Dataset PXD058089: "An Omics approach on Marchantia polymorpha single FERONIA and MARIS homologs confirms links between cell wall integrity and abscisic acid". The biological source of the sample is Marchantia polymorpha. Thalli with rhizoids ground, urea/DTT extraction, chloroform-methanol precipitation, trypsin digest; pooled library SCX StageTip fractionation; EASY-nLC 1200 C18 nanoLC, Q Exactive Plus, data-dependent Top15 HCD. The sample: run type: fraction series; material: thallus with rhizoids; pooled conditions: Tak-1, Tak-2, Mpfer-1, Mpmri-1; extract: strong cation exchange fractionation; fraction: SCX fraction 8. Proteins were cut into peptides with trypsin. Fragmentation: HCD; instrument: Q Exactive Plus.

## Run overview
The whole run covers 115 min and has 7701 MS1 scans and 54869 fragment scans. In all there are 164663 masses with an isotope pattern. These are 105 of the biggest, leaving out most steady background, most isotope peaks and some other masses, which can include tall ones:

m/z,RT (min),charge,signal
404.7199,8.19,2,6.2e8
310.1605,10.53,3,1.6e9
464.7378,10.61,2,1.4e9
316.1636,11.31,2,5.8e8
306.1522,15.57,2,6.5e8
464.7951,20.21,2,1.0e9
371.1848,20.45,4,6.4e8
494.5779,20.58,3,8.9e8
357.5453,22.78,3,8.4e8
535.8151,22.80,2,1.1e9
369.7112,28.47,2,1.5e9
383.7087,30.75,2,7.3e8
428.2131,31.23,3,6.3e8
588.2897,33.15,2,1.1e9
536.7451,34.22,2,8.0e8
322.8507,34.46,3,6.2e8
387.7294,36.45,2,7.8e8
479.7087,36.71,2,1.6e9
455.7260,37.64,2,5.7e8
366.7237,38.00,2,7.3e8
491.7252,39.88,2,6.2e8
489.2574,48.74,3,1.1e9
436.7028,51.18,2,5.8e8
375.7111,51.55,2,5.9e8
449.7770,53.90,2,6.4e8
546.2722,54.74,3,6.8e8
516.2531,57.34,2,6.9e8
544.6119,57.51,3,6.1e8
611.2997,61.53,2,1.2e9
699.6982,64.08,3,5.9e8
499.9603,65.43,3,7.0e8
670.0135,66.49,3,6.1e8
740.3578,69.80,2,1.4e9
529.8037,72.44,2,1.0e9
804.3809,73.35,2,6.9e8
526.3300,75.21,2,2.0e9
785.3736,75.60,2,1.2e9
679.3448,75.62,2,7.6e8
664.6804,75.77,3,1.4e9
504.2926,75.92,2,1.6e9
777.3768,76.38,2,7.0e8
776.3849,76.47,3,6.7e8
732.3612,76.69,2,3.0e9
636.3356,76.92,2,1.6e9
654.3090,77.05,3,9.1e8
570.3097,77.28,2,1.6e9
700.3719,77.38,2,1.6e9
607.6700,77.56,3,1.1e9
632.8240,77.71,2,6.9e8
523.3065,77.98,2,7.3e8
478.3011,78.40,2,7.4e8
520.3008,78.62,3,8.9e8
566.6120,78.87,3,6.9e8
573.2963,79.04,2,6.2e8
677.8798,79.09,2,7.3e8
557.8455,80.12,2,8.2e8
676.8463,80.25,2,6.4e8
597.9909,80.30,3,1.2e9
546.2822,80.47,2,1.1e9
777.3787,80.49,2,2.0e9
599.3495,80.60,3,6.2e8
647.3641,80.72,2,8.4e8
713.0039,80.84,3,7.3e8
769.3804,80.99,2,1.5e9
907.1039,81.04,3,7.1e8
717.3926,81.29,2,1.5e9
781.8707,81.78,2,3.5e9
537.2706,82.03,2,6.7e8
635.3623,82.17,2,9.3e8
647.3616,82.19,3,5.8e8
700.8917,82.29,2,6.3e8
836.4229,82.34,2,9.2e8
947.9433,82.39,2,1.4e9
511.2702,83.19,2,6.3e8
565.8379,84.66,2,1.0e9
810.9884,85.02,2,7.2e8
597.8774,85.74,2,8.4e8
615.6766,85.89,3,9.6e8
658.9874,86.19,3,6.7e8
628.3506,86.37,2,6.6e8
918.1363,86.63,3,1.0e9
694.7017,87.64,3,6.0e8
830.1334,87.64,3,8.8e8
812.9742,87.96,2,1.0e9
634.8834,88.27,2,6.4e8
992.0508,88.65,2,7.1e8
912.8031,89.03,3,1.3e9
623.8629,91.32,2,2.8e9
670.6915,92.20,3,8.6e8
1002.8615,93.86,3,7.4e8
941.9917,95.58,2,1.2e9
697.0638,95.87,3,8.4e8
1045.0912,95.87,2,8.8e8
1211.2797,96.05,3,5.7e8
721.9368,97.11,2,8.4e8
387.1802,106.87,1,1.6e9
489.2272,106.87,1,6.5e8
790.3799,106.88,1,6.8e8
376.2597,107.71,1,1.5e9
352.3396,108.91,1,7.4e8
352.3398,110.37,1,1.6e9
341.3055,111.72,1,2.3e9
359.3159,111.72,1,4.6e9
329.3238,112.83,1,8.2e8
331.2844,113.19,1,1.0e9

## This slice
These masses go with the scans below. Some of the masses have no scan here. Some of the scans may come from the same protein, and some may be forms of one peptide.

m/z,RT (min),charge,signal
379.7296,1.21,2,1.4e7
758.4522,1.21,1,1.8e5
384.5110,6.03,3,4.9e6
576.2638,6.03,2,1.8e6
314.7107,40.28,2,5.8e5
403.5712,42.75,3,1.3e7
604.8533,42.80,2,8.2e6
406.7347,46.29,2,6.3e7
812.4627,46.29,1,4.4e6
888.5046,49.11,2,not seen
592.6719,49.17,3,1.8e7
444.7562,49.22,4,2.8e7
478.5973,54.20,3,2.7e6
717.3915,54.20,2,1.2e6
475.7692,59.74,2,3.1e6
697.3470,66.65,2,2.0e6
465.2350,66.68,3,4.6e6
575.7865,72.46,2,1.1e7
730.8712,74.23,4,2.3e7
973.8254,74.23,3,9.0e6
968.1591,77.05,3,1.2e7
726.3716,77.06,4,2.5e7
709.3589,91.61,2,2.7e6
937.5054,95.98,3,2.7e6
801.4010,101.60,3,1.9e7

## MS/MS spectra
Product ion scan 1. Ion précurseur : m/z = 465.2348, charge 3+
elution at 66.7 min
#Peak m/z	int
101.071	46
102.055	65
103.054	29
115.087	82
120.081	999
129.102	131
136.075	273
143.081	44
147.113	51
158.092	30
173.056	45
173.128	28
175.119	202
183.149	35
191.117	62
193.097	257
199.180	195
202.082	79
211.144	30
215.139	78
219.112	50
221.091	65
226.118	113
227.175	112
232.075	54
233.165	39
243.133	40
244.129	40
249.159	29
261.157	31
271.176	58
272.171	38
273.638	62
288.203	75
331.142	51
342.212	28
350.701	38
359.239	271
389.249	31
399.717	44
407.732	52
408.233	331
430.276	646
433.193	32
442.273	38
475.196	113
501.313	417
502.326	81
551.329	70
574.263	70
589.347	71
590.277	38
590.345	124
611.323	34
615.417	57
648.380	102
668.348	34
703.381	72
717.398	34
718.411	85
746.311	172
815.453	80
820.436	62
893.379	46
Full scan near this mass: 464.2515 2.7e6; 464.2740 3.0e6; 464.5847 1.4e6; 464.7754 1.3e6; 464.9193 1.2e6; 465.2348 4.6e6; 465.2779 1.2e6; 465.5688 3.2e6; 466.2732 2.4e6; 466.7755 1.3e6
Best candidate: DKC[+57.0215]AVGDFAAAIR (firm)
Protein: Large ribosomal subunit protein uL6c (AXG93_4773s1370, A0A176WJX4)
Peak identities: internal AA-CO (115.087), imm(F) (120.081), internal AA (143.081), y1-NH3 (158.092), internal GD (173.056), y1 (175.119), internal FA-CO (191.117), internal FA (219.112), b2-H2O (226.118), internal C[+57.0215]A (232.075), b2 (244.129), y2-NH3 (271.176), y2 (288.203), internal C[+57.0215]AV (331.142), y3-NH3 (342.212), y3 (359.239), y4 (430.276), b4 (475.196), y5 (501.313), b5 (574.263), y6 (648.380), b7 (746.311), y8 (820.436), b8 (893.379)

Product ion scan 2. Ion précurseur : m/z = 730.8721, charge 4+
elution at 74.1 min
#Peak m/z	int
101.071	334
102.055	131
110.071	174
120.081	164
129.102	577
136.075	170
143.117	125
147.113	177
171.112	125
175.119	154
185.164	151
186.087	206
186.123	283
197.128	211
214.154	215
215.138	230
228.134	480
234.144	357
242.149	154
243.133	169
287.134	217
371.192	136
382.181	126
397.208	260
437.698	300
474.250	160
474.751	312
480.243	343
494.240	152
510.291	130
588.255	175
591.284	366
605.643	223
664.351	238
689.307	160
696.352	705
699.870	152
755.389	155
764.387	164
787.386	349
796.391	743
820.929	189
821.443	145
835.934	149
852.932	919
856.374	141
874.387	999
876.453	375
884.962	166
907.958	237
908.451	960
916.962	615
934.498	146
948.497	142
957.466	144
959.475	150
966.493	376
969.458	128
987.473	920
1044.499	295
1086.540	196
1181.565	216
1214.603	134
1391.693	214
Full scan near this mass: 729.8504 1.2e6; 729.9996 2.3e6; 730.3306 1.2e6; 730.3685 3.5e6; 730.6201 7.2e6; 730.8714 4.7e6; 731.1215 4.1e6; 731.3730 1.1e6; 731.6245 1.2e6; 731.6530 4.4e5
Best candidate: GKSEGETGQIVQIEAPIHSSNVM[+15.9949]LYSK with an M+2 precursor (firm)
Protein: KOW domain-containing protein (AXG93_1440s1090, A0A176W331)
Peak identities: imm(Q) (101.071), imm(E) (102.055), imm(H) (110.071), y1-H2O (129.102), imm(Y) (136.075), y1 (147.113), internal GQ (186.087), b2 (186.123), internal QI-CO (214.154), internal IE-CO (215.138), internal VQ (228.134), y2 (234.144), internal QI (242.149), internal IE (243.133), internal TGQ (287.134), internal QIE (371.192), y3 (397.208), b9++ (437.698), b10++ (494.240), y4 (510.291), y10++ (591.284), b13++ (664.351), b7 (689.307), y12++ (696.352), b15++ (764.387), y14-H2O++ (787.386), y14++ (796.391), y15-CH4SO++ (820.929), y15++ (852.932), b9-H2O (856.374), b9 (874.387), y16-CH4SO++ (884.962), y16-H2O++ (907.958), y16-NH3++ (908.451), y16++ (916.962), y17-CH4SO++ (934.498), y8 (957.466), a10 (959.475), y17++ (966.493), b10-H2O (969.458), b10 (987.473), y9 (1044.499), b11 (1086.540), y10 (1181.565), b12 (1214.603), y12 (1391.693)

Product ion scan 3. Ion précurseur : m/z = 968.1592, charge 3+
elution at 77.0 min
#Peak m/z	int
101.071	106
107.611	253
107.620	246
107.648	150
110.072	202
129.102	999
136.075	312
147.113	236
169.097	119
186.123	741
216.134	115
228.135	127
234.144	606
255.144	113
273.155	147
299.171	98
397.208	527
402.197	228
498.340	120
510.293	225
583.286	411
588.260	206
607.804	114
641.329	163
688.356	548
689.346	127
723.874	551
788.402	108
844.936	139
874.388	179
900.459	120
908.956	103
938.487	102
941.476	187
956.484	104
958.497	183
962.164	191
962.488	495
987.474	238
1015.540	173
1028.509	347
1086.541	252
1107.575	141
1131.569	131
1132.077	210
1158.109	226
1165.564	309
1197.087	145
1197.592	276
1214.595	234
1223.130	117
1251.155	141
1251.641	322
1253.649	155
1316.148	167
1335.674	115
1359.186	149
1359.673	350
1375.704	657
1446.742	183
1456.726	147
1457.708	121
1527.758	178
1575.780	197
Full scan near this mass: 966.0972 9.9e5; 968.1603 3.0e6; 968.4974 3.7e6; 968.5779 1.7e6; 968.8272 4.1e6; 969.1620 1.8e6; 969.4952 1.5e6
Best candidate: GKSEGETGQIVQIEAPIHSSNVMLYSK (firm)
Protein: KOW domain-containing protein (AXG93_1440s1090, A0A176W331)
Peak identities: imm(Q) (101.071), imm(H) (110.072), y1-H2O (129.102), imm(Y) (136.075), y1 (147.113), b2-NH3 (169.097), b2 (186.123), y2-H2O (216.134), internal VQ (228.135), y2 (234.144), b3-H2O (255.144), b3 (273.155), internal GQI (299.171), y3 (397.208), b4 (402.197), y4 (510.293), y10++ (583.286), b6 (588.260), b12++ (607.804), y5 (641.329), y12++ (688.356), y13++ (723.874), y14++ (788.402), y15++ (844.936), b9 (874.388), y16-NH3++ (900.459), y16++ (908.956), y8 (941.476), y17++ (958.497), prec-H2O+++ (962.164), prec-NH3+++ (962.488), b10 (987.474), y9 (1028.509), b11 (1086.541), y20++ (1107.575), b22++ (1131.569), b22++ M+1 (1132.077), y21++ (1158.109), y10 (1165.564), b23++ (1197.087), b23++ M+1 (1197.592), b12 (1214.595), y25++ (1359.186), y12 (1375.704), y13 (1446.742), b14 (1456.726), b15 (1527.758), y14 (1575.780)

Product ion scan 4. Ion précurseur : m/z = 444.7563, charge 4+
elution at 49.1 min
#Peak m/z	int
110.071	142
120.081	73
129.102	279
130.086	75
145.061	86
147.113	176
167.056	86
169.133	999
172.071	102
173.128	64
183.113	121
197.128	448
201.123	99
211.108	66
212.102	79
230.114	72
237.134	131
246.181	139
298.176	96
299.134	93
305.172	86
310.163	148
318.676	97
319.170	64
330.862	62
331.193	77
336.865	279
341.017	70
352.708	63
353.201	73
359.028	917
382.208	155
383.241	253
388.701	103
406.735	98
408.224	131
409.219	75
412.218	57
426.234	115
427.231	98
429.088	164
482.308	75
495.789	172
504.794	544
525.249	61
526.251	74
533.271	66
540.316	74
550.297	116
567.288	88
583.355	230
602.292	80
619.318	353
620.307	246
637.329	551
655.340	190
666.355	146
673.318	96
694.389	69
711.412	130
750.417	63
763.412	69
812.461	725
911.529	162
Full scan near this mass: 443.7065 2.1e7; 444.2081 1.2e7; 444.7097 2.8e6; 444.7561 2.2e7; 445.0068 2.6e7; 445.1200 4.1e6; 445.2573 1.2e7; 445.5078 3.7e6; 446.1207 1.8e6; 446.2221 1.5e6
Best candidate: EVKPNSLPVTQTVHVK (firm)
Protein: KOW domain-containing protein (AXG93_1440s1090, A0A176W331)
Peak identities: imm(H) (110.071), y1-H2O (129.102), y1-NH3 (130.086), y1 (147.113), internal PV-CO (169.133), internal PV (197.128), a2 (201.123), b2-H2O (211.108), internal PN (212.102), internal TQ (230.114), internal VH (237.134), y2 (246.181), internal SLP (298.176), internal PNS (299.134), b6-H2O++ (319.170), y9+++ (336.865), y3 (383.241), y7++ (406.735), internal PNSL (412.218), internal PVTQ (426.234), internal KPNS (427.231), y4 (482.308), y9-H2O++ (495.789), y9++ (504.794), b5-H2O (550.297), y5 (583.355), b6-H2O (637.329), b6 (655.340), y6-NH3 (694.389), y6 (711.412), b7-H2O (750.417), y7 (812.461), y8 (911.529)

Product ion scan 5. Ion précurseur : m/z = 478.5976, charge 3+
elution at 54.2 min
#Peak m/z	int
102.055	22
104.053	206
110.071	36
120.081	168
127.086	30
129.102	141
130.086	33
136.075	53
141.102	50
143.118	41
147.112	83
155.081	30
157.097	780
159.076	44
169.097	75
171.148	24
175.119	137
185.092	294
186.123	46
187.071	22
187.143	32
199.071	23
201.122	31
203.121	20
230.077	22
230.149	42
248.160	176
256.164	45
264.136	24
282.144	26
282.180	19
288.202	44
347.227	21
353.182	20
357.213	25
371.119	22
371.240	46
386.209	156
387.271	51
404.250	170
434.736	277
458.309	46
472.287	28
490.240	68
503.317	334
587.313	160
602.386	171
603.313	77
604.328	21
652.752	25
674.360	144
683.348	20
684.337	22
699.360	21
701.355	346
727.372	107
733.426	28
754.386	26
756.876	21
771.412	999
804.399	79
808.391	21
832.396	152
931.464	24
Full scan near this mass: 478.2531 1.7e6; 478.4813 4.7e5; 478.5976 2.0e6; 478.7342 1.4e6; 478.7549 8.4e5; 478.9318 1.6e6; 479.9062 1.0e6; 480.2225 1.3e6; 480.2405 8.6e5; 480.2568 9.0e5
Best candidate: RTLTDNMVVGVTK (firm)
Protein: Large ribosomal subunit protein uL6c (AXG93_4773s1370, A0A176WJX4)
Peak identities: imm(M) (104.053), y1-H2O (129.102), y1-NH3 (130.086), y1 (147.112), b3++ (186.123), y2-H2O (230.149), y2 (248.160), internal VVG (256.164), y3 (347.227), internal VGVT (357.213), b3 (371.240), y4 (404.250), b4 (472.287), y5 (503.317), b5 (587.313), y6 (602.386), b6-H2O (683.348), b6 (701.355), y7 (733.426), a7 (804.399), b7 (832.396), b8 (931.464)

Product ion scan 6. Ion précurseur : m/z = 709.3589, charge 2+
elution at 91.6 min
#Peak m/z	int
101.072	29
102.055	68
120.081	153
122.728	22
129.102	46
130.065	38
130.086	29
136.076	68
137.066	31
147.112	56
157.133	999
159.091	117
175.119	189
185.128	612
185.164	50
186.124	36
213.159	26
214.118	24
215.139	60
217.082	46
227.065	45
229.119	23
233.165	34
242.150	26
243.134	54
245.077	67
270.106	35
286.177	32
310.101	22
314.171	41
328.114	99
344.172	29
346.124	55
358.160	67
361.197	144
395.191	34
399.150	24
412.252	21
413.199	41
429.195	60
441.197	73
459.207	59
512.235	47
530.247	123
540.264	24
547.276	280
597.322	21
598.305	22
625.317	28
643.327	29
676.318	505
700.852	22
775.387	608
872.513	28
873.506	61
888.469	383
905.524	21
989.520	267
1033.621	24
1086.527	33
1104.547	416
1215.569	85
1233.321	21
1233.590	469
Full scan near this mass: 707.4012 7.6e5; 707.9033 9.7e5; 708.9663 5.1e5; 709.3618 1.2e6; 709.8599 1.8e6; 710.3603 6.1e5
Best candidate: ALEDTLVEWWR (firm)
Protein: Uncharacterized protein (AXG93_3617s1140, A0A176WE33)
Peak identities: imm(E) (102.055), a2 (157.133), imm(W) (159.091), y1 (175.119), b2 (185.128), internal LV-CO (185.164), internal LV (213.159), internal TL (215.139), internal DT (217.082), internal ED-H2O (227.065), internal VE (229.119), internal LE (243.134), internal ED (245.077), a3 (286.177), b3 (314.171), internal EDT-H2O (328.114), y2-NH3 (344.172), internal EDT (346.124), internal LED (358.160), y2 (361.197), b4 (429.195), internal LEDT (459.207), b5-H2O (512.235), b5 (530.247), y3 (547.276), b6-H2O (625.317), b6 (643.327), y4 (676.318), y5 (775.387), y6 (888.469), y7 (989.520), y8-H2O (1086.527), y8 (1104.547), y9-H2O (1215.569), y9 (1233.590)

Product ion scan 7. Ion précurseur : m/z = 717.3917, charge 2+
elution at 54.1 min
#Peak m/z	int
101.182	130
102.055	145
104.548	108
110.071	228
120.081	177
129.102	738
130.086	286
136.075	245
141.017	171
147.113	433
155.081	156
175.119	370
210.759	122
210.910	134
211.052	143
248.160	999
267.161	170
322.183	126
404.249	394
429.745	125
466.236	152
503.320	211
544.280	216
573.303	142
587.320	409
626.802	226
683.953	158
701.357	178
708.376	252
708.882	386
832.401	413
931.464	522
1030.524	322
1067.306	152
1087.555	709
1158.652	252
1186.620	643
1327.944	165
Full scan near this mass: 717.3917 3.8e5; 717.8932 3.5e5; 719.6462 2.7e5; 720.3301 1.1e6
The same neutral mass as scan 5, in a different charge state and at about the same time. Recurring here: that scan's b5, b6, b7, b8, y1, y2, y4 and y5.
Best candidate: RTLTDNMVVGVTK (firm)
Protein: Large ribosomal subunit protein uL6c (AXG93_4773s1370, A0A176WJX4)
Peak identities: y1-H2O (129.102), y1-NH3 (130.086), y1 (147.113), y2 (248.160), y4 (404.249), b8++ (466.236), y5 (503.320), b10++ (544.280), b5 (587.320), b6 (701.357), prec-NH3++ (708.882), b7 (832.401), b8 (931.464), b9 (1030.524), b10 (1087.555), b11 (1186.620)

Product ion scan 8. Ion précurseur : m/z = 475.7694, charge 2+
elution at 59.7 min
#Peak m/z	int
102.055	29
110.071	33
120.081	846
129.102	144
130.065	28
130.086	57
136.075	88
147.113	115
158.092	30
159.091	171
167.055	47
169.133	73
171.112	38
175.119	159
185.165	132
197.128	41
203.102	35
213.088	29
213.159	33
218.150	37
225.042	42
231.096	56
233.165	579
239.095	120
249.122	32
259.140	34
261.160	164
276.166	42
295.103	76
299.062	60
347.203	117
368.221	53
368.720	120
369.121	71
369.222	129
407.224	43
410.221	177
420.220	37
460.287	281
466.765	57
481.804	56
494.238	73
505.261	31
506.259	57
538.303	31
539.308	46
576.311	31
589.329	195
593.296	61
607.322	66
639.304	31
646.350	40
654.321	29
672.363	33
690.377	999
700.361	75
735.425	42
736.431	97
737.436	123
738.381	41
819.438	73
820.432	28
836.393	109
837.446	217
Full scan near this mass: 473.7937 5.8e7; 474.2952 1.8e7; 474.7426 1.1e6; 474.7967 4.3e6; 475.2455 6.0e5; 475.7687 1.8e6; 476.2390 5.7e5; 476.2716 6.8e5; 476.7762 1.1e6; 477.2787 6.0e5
Best candidate: LFTELATR (firm)
Protein: Large ribosomal subunit protein bL17c (AXG93_4102s1070, A0A176VW51)
Peak identities: imm(E) (102.055), imm(F) (120.081), y1-NH3 (158.092), y1 (175.119), internal TE-CO (203.102), internal TE-H2O (213.088), internal TE (231.096), a2 (233.165), internal FT (249.122), y2-NH3 (259.140), b2 (261.160), y2 (276.166), y3 (347.203), y7-H2O++ (410.221), y4 (460.287), prec-H2O++ (466.765), y5 (589.329), y6-H2O (672.363), y6 (690.377), y7-H2O (819.438), y7 (837.446)

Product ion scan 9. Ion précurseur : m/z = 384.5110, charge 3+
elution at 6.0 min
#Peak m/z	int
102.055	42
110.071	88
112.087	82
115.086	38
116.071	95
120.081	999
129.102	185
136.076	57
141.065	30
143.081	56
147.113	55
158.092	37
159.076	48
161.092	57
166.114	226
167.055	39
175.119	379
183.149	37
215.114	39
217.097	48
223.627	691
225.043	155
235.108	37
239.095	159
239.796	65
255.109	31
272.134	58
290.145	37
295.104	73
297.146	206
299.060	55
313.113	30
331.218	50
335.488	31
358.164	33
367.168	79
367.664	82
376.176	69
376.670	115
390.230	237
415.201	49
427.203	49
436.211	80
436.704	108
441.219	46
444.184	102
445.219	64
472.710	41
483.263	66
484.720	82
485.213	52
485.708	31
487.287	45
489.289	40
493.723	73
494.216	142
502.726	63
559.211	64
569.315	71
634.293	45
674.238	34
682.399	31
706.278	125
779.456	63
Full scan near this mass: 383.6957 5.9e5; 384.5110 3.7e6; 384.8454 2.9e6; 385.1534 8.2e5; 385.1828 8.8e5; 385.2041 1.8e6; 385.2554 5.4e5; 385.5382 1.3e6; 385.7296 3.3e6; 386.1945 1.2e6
Best candidate: FDGDRDDRR (good)
Protein: Uncharacterized protein (Mp_6g21420, A0AAF6BUI6)
Peak identities: imm(R-NH3) (112.087), imm(F) (120.081), y1-NH3 (158.092), y2++ (166.114), y1 (175.119), y3-NH3++ (215.114), y3++ (223.627), a2 (235.108), y4-H2O++ (272.134), y7+++ (297.146), y2 (331.218), y8+++ (335.488), y7-H2O++ (436.211), y7-NH3++ (436.704), internal DGDR (444.184), y7++ (445.219), y8-H2O++ (493.723), y8-NH3++ (494.216), y8++ (502.726), b6 (706.278)

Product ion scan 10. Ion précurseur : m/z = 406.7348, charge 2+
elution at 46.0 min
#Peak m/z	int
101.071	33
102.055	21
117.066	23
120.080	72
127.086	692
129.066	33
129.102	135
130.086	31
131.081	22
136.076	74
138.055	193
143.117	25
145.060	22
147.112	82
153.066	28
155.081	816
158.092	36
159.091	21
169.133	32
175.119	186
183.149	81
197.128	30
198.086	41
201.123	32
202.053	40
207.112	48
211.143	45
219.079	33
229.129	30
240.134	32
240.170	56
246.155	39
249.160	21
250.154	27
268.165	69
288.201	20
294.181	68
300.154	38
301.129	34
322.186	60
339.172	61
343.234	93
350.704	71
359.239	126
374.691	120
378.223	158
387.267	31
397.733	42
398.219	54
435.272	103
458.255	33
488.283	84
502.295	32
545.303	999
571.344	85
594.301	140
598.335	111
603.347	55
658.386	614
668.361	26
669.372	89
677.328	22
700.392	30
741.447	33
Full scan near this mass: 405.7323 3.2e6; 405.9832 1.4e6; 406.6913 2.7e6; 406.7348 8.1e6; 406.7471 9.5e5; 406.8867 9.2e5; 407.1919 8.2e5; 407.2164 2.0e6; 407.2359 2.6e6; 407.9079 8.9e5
Best candidate: GPLGELAR (firm)
Protein: Large ribosomal subunit protein uL6c (AXG93_4773s1370, A0A176WJX4)
Peak identities: imm(E) (102.055), a2 (127.086), b2 (155.081), y1-NH3 (158.092), y1 (175.119), internal PL-CO (183.149), internal PL (211.143), y2-NH3 (229.129), a3 (240.170), y2 (246.155), b3-H2O (250.154), b3 (268.165), internal LGE (300.154), y3 (359.239), y7++ (378.223), prec-H2O++ (397.733), prec-NH3++ (398.219), y4 (488.283), y5 (545.303), y6 (658.386)

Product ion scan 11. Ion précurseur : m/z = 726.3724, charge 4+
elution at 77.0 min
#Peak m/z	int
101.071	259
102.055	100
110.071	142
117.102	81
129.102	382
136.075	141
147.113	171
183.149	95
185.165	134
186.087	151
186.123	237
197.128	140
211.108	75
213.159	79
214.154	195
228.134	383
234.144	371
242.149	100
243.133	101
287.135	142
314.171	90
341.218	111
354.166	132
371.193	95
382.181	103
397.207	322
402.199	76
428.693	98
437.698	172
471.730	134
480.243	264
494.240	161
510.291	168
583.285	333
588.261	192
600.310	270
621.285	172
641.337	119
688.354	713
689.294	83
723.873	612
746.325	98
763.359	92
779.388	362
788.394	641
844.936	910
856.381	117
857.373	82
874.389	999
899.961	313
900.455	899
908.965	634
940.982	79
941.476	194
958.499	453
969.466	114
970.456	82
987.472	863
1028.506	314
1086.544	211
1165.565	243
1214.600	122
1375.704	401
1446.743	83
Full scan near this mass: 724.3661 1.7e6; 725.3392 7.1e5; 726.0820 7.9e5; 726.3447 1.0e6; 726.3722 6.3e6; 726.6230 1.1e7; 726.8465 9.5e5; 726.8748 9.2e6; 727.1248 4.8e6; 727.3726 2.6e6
Same neutral mass as scan 3, at another charge and at about the same time. The peaks in common include that scan's y12, y12++, y13, y13++, y14++, y15++, y16++ and y17++.
Best candidate: GKSEGETGQIVQIEAPIHSSNVMLYSK (firm)
Protein: KOW domain-containing protein (AXG93_1440s1090, A0A176W331)
Peak identities: imm(Q) (101.071), imm(E) (102.055), imm(H) (110.071), y1-H2O (129.102), imm(Y) (136.075), y1 (147.113), internal IV-CO (185.165), internal GQ (186.087), b2 (186.123), internal IV (213.159), internal QI-CO (214.154), internal VQ (228.134), y2 (234.144), internal QI (242.149), internal IE (243.133), internal TGQ (287.135), internal IEA (314.171), internal QIV (341.218), internal QIE (371.193), y3 (397.207), b4 (402.199), b9-H2O++ (428.693), b9++ (437.698), b10++ (494.240), y4 (510.291), y10++ (583.285), b6 (588.261), y5 (641.337), y12++ (688.354), y13++ (723.873), b8 (746.325), y14-H2O++ (779.388), y14++ (788.394), y15++ (844.936), b9-H2O (856.381), b9 (874.389), y16-H2O++ (899.961), y16-NH3++ (900.455), y16++ (908.965), y8 (941.476), y17++ (958.499), b10-H2O (969.466), b10 (987.472), y9 (1028.506), b11 (1086.544), y10 (1165.565), b12 (1214.600), y12 (1375.704), y13 (1446.743)

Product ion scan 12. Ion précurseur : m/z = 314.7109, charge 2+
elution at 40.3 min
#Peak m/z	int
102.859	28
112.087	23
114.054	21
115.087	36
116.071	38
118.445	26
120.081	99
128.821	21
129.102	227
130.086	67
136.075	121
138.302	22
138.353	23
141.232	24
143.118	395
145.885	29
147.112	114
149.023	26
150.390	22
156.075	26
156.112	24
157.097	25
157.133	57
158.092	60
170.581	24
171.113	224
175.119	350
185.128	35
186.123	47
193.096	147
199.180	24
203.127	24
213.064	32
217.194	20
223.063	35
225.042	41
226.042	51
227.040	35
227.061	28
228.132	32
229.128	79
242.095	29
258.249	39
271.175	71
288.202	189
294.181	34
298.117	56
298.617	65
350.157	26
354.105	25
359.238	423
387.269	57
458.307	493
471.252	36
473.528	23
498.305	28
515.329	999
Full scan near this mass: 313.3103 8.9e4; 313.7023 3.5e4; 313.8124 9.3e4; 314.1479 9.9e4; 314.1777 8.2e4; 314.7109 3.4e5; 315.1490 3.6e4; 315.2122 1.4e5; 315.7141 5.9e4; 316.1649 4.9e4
Best candidate: unassigned

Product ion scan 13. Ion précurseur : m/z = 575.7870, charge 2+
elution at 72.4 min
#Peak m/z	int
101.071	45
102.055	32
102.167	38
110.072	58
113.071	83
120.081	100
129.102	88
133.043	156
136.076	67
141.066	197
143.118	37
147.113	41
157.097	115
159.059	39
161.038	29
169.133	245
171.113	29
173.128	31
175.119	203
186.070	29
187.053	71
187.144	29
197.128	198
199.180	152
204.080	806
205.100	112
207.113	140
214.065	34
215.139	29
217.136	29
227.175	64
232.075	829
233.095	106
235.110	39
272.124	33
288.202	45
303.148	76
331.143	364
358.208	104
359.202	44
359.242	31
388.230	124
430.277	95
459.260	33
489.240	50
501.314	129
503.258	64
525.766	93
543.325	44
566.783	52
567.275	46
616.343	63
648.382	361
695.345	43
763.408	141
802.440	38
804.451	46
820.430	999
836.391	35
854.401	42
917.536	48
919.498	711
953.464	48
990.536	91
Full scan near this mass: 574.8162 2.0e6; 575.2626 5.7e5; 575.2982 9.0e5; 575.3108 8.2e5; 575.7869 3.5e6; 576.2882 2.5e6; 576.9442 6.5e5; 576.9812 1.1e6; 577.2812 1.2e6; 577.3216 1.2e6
Against scan 1, the neutral mass is about 243.12 Da lighter. The peaks in common include that scan's y1, y2, y3, y4, y5, y6 and y8. Moved by the same mass: that scan's b4 to 232.075 (b2 here), b5 to 331.143 (b3 here).
Best candidate: C[+57.0215]AVGDFAAAIR (firm)
Protein: Large ribosomal subunit protein uL6c (AXG93_4773s1370, A0A176WJX4)
Peak identities: imm(F) (120.081), internal VG-CO (129.102), a1 (133.043), internal AV-CO (143.118), internal VG (157.097), internal AV (171.113), y1 (175.119), a2 (204.080), b2-H2O (214.065), b2 (232.075), internal VGD (272.124), y2 (288.202), a3 (303.148), b3 (331.143), y3 (359.242), y4 (430.277), y5 (501.314), prec-H2O++ (566.783), prec-NH3++ (567.275), y6 (648.382), y7 (763.408), y8 (820.430), y9 (919.498), y10 (990.536)

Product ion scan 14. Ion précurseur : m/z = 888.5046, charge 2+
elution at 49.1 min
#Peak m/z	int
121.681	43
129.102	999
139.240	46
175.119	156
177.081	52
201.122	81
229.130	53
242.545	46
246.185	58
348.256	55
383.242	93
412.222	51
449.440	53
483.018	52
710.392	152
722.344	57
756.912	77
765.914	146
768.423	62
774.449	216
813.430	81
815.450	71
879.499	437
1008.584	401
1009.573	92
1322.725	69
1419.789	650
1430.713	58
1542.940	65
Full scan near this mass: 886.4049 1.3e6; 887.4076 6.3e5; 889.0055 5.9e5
Best candidate: EVKPNSLPVTQTVHVK (good)
Protein: KOW domain-containing protein (AXG93_1440s1090, A0A176W331)
Peak identities: y1-H2O (129.102), a2 (201.122), y2 (246.185), y3 (383.242), y13++ (710.392), b14-H2O++ (756.912), b14++ (765.914), b7 (768.423), y14++ (774.449), b15++ (815.450), prec-H2O++ (879.499), y9 (1008.584), y12 (1322.725), y13 (1419.789)

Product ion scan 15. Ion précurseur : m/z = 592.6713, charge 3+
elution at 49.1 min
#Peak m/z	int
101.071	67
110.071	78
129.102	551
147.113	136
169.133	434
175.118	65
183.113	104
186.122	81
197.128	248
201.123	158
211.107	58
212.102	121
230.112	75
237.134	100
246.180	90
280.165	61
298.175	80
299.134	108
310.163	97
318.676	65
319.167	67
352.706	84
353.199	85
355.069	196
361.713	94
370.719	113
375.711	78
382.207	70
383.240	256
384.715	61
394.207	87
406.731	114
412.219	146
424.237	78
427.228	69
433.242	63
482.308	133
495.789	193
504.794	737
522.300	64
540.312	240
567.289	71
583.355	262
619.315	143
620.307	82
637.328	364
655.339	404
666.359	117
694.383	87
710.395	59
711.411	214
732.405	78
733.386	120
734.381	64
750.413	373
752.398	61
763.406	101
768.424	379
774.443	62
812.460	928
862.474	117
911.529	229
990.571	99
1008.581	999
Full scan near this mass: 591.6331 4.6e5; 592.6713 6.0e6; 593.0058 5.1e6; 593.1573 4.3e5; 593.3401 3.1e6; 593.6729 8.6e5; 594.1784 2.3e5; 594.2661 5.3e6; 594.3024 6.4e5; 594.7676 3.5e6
Same neutral mass as scan 14, at another charge and at about the same time. Recurring here: that scan's b7, y2, y3, y9, y13++ and y14++.
Best candidate: EVKPNSLPVTQTVHVK (firm)
Protein: KOW domain-containing protein (AXG93_1440s1090, A0A176W331)
Peak identities: imm(Q) (101.071), imm(H) (110.071), y1-H2O (129.102), y1 (147.113), internal PV-CO (169.133), internal PV (197.128), a2 (201.123), b2-H2O (211.107), internal PN (212.102), internal TQ (230.112), internal VH (237.134), y2 (246.180), internal SLP-H2O (280.165), internal SLP (298.175), internal PNS (299.134), b6-H2O++ (319.167), b7-H2O++ (375.711), y3 (383.240), b7++ (384.715), y7++ (406.731), internal PNSL (412.219), b8-H2O++ (424.237), internal KPNS (427.228), b8++ (433.242), y4 (482.308), y9-H2O++ (495.789), y9++ (504.794), y5 (583.355), b6-H2O (637.328), b6 (655.339), y6-NH3 (694.383), y13++ (710.395), y6 (711.411), b7-H2O (750.413), b7 (768.424), y14++ (774.443), y7 (812.460), y8 (911.529), y9-H2O (990.571), y9 (1008.581)

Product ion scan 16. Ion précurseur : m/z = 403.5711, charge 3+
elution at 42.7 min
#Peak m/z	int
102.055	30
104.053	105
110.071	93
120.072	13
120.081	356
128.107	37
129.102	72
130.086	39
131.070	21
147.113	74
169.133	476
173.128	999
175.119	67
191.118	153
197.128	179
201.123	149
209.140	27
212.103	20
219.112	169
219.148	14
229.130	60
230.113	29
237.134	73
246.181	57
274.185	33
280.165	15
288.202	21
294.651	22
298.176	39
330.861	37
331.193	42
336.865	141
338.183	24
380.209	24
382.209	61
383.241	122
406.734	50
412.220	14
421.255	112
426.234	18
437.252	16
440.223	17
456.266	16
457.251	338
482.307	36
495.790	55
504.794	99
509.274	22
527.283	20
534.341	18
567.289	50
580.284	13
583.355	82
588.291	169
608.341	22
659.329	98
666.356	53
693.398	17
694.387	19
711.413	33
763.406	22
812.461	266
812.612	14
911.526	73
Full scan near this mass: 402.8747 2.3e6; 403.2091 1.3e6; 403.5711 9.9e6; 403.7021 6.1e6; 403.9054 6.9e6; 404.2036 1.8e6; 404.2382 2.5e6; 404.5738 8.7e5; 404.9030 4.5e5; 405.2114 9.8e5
Against scan 15, this peptide measures about 567.30 Da lighter. The peaks in common include scan 15's y3, y4, y5, y6, y7, y7++, y8 and y9++. Shifted by that mass: that scan's b7 to 201.123 (b2 here).
Best candidate: SLPVTQTVHVK (firm)
Protein: KOW domain-containing protein (AXG93_1440s1090, A0A176W331)
Peak identities: imm(H) (110.071), y1-H2O (129.102), y1-NH3 (130.086), y1 (147.113), internal PV-CO (169.133), a2 (173.128), internal PV (197.128), b2 (201.123), internal VH-CO (209.140), internal TQ-H2O (212.103), internal TQ (230.113), internal VH (237.134), y2 (246.181), b3-H2O (280.165), b3 (298.176), y9+++ (336.865), internal TVH (338.183), y3 (383.241), y7++ (406.734), internal PVTQ (426.234), internal TVHV (437.252), y8++ (456.266), y4 (482.307), y9-H2O++ (495.790), y9++ (504.794), internal PVTQT (527.283), y5 (583.355), b6-H2O (608.341), y6-H2O (693.398), y6-NH3 (694.387), y6 (711.413), y7 (812.461), y8 (911.526)

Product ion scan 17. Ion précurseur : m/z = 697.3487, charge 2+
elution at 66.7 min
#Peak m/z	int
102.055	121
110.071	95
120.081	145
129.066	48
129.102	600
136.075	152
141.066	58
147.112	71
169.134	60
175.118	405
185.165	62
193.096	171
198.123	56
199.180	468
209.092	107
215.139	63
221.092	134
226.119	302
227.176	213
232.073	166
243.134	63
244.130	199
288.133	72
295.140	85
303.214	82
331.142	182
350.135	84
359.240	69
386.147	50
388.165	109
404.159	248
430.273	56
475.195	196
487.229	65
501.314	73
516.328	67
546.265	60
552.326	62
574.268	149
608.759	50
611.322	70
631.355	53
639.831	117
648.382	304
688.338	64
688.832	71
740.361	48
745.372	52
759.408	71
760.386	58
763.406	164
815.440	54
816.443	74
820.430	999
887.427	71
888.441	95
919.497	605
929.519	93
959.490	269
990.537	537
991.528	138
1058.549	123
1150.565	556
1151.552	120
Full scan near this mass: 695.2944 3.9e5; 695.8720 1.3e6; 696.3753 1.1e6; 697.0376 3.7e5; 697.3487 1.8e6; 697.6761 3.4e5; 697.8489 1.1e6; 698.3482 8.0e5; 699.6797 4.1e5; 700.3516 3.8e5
Same neutral mass as scan 1, at another charge and at about the same time. The peaks in common include that scan's b4, b5, y1, y3, y4, y5, y6 and y8.
Best candidate: DKC[+57.0215]AVGDFAAAIR (firm)
Protein: Large ribosomal subunit protein uL6c (AXG93_4773s1370, A0A176WJX4)
Peak identities: imm(F) (120.081), y1 (175.118), b2-H2O (226.119), internal C[+57.0215]A (232.073), b2 (244.130), internal C[+57.0215]AV (331.142), y3 (359.240), b3-H2O (386.147), internal C[+57.0215]AVG (388.165), b3 (404.159), y4 (430.273), b4 (475.195), y5 (501.314), b5 (574.268), y6-NH3 (631.355), y12++ (639.831), y6 (648.382), prec-H2O++ (688.338), prec-NH3++ (688.832), y7 (763.406), y8 (820.430), y9 (919.497), y10 (990.537), y11 (1150.565)

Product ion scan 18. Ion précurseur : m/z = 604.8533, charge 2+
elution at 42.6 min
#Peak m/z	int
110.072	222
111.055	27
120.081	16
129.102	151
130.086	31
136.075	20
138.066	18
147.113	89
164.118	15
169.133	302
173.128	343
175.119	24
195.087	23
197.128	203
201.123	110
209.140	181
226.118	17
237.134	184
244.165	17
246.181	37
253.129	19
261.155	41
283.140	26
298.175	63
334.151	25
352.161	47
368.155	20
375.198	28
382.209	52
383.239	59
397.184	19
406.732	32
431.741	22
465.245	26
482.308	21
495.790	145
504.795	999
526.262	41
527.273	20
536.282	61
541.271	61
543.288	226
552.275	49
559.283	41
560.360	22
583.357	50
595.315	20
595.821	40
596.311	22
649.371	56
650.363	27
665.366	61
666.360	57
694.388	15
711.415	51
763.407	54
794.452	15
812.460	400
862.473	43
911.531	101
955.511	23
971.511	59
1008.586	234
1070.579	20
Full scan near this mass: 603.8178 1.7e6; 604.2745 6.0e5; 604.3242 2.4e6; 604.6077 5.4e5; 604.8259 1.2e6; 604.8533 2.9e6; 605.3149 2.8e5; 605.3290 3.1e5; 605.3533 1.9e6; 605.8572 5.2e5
The same neutral mass as scan 16, in a different charge state and at about the same time. The peaks in common include scan 16's y3, y4, y5, y6, y7, y7++, y8 and y9++.
Best candidate: SLPVTQTVHVK (firm)
Protein: KOW domain-containing protein (AXG93_1440s1090, A0A176W331)
Peak identities: imm(H) (110.072), y1-H2O (129.102), y1-NH3 (130.086), y1 (147.113), internal PV-CO (169.133), a2 (173.128), internal PV (197.128), b2 (201.123), internal VH-CO (209.140), internal VH (237.134), y2 (246.181), b3 (298.175), y3 (383.239), y7++ (406.732), y4 (482.308), y9-H2O++ (495.790), y9++ (504.795), y5 (583.357), y6-NH3 (694.388), y6 (711.415), y7-H2O (794.452), y7 (812.460), y8 (911.531), y9 (1008.586)

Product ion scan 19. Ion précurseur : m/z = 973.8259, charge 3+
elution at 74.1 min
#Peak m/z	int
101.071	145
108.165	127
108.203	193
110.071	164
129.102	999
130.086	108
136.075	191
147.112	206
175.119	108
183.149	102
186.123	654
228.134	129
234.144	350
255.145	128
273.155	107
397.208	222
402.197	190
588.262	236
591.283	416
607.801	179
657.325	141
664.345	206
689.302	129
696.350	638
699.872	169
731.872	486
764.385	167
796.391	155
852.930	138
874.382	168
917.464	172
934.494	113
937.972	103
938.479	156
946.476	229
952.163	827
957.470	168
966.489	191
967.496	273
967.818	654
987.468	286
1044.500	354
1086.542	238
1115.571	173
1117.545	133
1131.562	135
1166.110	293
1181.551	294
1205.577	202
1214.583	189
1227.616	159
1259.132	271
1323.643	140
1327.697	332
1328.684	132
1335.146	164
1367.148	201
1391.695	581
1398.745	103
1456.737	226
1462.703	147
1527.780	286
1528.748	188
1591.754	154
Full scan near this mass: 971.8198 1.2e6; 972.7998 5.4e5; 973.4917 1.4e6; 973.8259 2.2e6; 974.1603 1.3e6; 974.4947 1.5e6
Best candidate: GKSEGETGQIVQIEAPIHSSNVM[+15.9949]LYSK with an M+1 precursor (firm)
Protein: KOW domain-containing protein (AXG93_1440s1090, A0A176W331)
Peak identities: imm(Q) (101.071), imm(H) (110.071), y1-H2O (129.102), y1-NH3 (130.086), imm(Y) (136.075), y1 (147.112), b2 (186.123), internal VQ (228.134), y2 (234.144), b3-H2O (255.145), b3 (273.155), y3 (397.208), b4 (402.197), b6 (588.262), y10++ (591.283), b12++ (607.801), y5 (657.325), b13++ (664.345), b7 (689.302), y12++ (696.350), y13-CH4SO++ (699.872), y13++ (731.872), b15++ (764.385), y14++ (796.391), y15++ (852.930), b9 (874.382), y17-CH4SO++ (934.494), b18++ (937.972), b18++ M+1 (938.479), y8 (957.470), y17++ (966.489), prec-H2O+++ (967.496), prec-NH3+++ (967.818), b10 (987.468), y9 (1044.500), b11 (1086.542), y20++ (1115.571), b22++ (1131.562), y21++ (1166.110), y10 (1181.551), b12 (1214.583), y23++ (1259.132), y24++ (1323.643), b13 (1327.697), y25++ (1367.148), y12 (1391.695), b14 (1456.737), b15 (1527.780), y14 (1591.754)

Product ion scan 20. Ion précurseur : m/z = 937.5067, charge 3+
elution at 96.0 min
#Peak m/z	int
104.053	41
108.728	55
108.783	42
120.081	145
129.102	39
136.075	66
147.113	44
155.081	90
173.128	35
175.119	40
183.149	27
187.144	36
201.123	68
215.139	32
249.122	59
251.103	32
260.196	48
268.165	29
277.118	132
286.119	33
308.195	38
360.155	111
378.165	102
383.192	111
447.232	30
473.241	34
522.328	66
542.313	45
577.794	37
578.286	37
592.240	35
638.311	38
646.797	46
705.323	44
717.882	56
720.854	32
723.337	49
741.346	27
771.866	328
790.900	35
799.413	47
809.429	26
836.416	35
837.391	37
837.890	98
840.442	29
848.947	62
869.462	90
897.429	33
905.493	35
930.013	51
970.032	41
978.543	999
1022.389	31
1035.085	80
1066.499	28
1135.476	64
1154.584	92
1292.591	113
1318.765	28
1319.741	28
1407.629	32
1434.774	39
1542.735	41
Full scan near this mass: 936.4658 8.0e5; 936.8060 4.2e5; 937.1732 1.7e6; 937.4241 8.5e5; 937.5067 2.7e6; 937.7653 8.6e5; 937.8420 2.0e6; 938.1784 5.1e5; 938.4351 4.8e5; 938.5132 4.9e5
Best candidate: no reliable match

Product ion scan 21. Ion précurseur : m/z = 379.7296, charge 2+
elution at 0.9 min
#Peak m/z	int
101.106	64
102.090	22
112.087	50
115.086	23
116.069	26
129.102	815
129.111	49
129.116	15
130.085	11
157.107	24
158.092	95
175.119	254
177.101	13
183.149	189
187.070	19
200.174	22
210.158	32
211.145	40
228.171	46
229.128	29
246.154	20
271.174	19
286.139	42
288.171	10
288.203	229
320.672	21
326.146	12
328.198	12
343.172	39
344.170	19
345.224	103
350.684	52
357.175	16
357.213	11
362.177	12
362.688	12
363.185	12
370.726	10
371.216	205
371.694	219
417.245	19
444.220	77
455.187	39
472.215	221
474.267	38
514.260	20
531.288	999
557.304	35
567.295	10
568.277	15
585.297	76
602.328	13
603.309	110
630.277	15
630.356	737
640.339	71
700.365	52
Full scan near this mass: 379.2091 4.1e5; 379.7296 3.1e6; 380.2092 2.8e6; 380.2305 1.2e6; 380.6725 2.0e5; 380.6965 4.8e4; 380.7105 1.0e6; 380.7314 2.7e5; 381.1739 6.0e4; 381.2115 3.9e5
Best candidate: KVGEVAR (firm)
Protein: KOW domain-containing protein (AXG93_1440s1090, A0A176W331)
Peak identities: a1 (101.106), imm(R-NH3) (112.087), y1-H2O (157.107), y1-NH3 (158.092), y1 (175.119), internal GE (187.070), a2 (200.174), b2-H2O (210.158), b2-NH3 (211.145), b2 (228.171), y2-NH3 (229.128), y2 (246.154), internal VGE (286.139), y3-NH3 (328.198), y3 (345.224), internal GEVA (357.175), prec-H2O++ (370.726), prec-NH3++ (371.216), y4 (474.267), y5-NH3 (514.260), y5 (531.288), y6 (630.356)

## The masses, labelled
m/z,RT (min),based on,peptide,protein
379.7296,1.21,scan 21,KVGEVAR,KOW domain-containing protein (A0A176W331)
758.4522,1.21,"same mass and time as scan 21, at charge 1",KVGEVAR,KOW domain-containing protein (A0A176W331)
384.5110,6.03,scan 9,FDGDRDDRR,Uncharacterized protein (A0AAF6BUI6)
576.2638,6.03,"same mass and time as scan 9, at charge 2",FDGDRDDRR,Uncharacterized protein (A0AAF6BUI6)
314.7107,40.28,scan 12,unknown,-
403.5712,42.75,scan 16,SLPVTQTVHVK,KOW domain-containing protein (A0A176W331)
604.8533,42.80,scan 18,SLPVTQTVHVK,KOW domain-containing protein (A0A176W331)
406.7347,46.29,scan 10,GPLGELAR,Large ribosomal subunit protein uL6c (A0A176WJX4)
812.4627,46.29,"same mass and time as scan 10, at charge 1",GPLGELAR,Large ribosomal subunit protein uL6c (A0A176WJX4)
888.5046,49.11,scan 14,EVKPNSLPVTQTVHVK,KOW domain-containing protein (A0A176W331)
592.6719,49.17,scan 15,EVKPNSLPVTQTVHVK,KOW domain-containing protein (A0A176W331)
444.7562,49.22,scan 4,EVKPNSLPVTQTVHVK,KOW domain-containing protein (A0A176W331)
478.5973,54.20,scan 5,RTLTDNMVVGVTK,Large ribosomal subunit protein uL6c (A0A176WJX4)
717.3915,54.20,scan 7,RTLTDNMVVGVTK,Large ribosomal subunit protein uL6c (A0A176WJX4)
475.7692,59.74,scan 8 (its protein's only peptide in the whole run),LFTELATR,Large ribosomal subunit protein bL17c (A0A176VW51) (rests on one peptide)
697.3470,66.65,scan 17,DKC[+57.0215]AVGDFAAAIR,Large ribosomal subunit protein uL6c (A0A176WJX4)
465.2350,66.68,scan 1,DKC[+57.0215]AVGDFAAAIR,Large ribosomal subunit protein uL6c (A0A176WJX4)
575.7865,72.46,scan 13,C[+57.0215]AVGDFAAAIR,Large ribosomal subunit protein uL6c (A0A176WJX4)
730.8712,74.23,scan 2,GKSEGETGQIVQIEAPIHSSNVM[+15.9949]LYSK with an M+2 precursor,KOW domain-containing protein (A0A176W331)
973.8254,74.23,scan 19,GKSEGETGQIVQIEAPIHSSNVM[+15.9949]LYSK with an M+1 precursor,KOW domain-containing protein (A0A176W331)
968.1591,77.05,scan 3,GKSEGETGQIVQIEAPIHSSNVMLYSK,KOW domain-containing protein (A0A176W331)
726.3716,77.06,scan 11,GKSEGETGQIVQIEAPIHSSNVMLYSK,KOW domain-containing protein (A0A176W331)
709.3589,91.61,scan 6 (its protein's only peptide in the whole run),ALEDTLVEWWR,Uncharacterized protein (A0A176WE33) (rests on one peptide)
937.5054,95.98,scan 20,unknown,-
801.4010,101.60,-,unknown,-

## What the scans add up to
- Scans 1, 5, 7, 10, 13 and 17: 4 peptides of Large ribosomal subunit protein uL6c (AXG93_4773s1370, A0A176WJX4). These scans cover residues 91-98, 133-145 and 201-213 of its 244 residues.
- Scans 2, 3, 4, 11, 14, 15, 16, 18, 19 and 21: 4 peptides of KOW domain-containing protein (AXG93_1440s1090, A0A176W331). These scans cover residues 104-119, 134-140 and 162-188 of its 236 residues.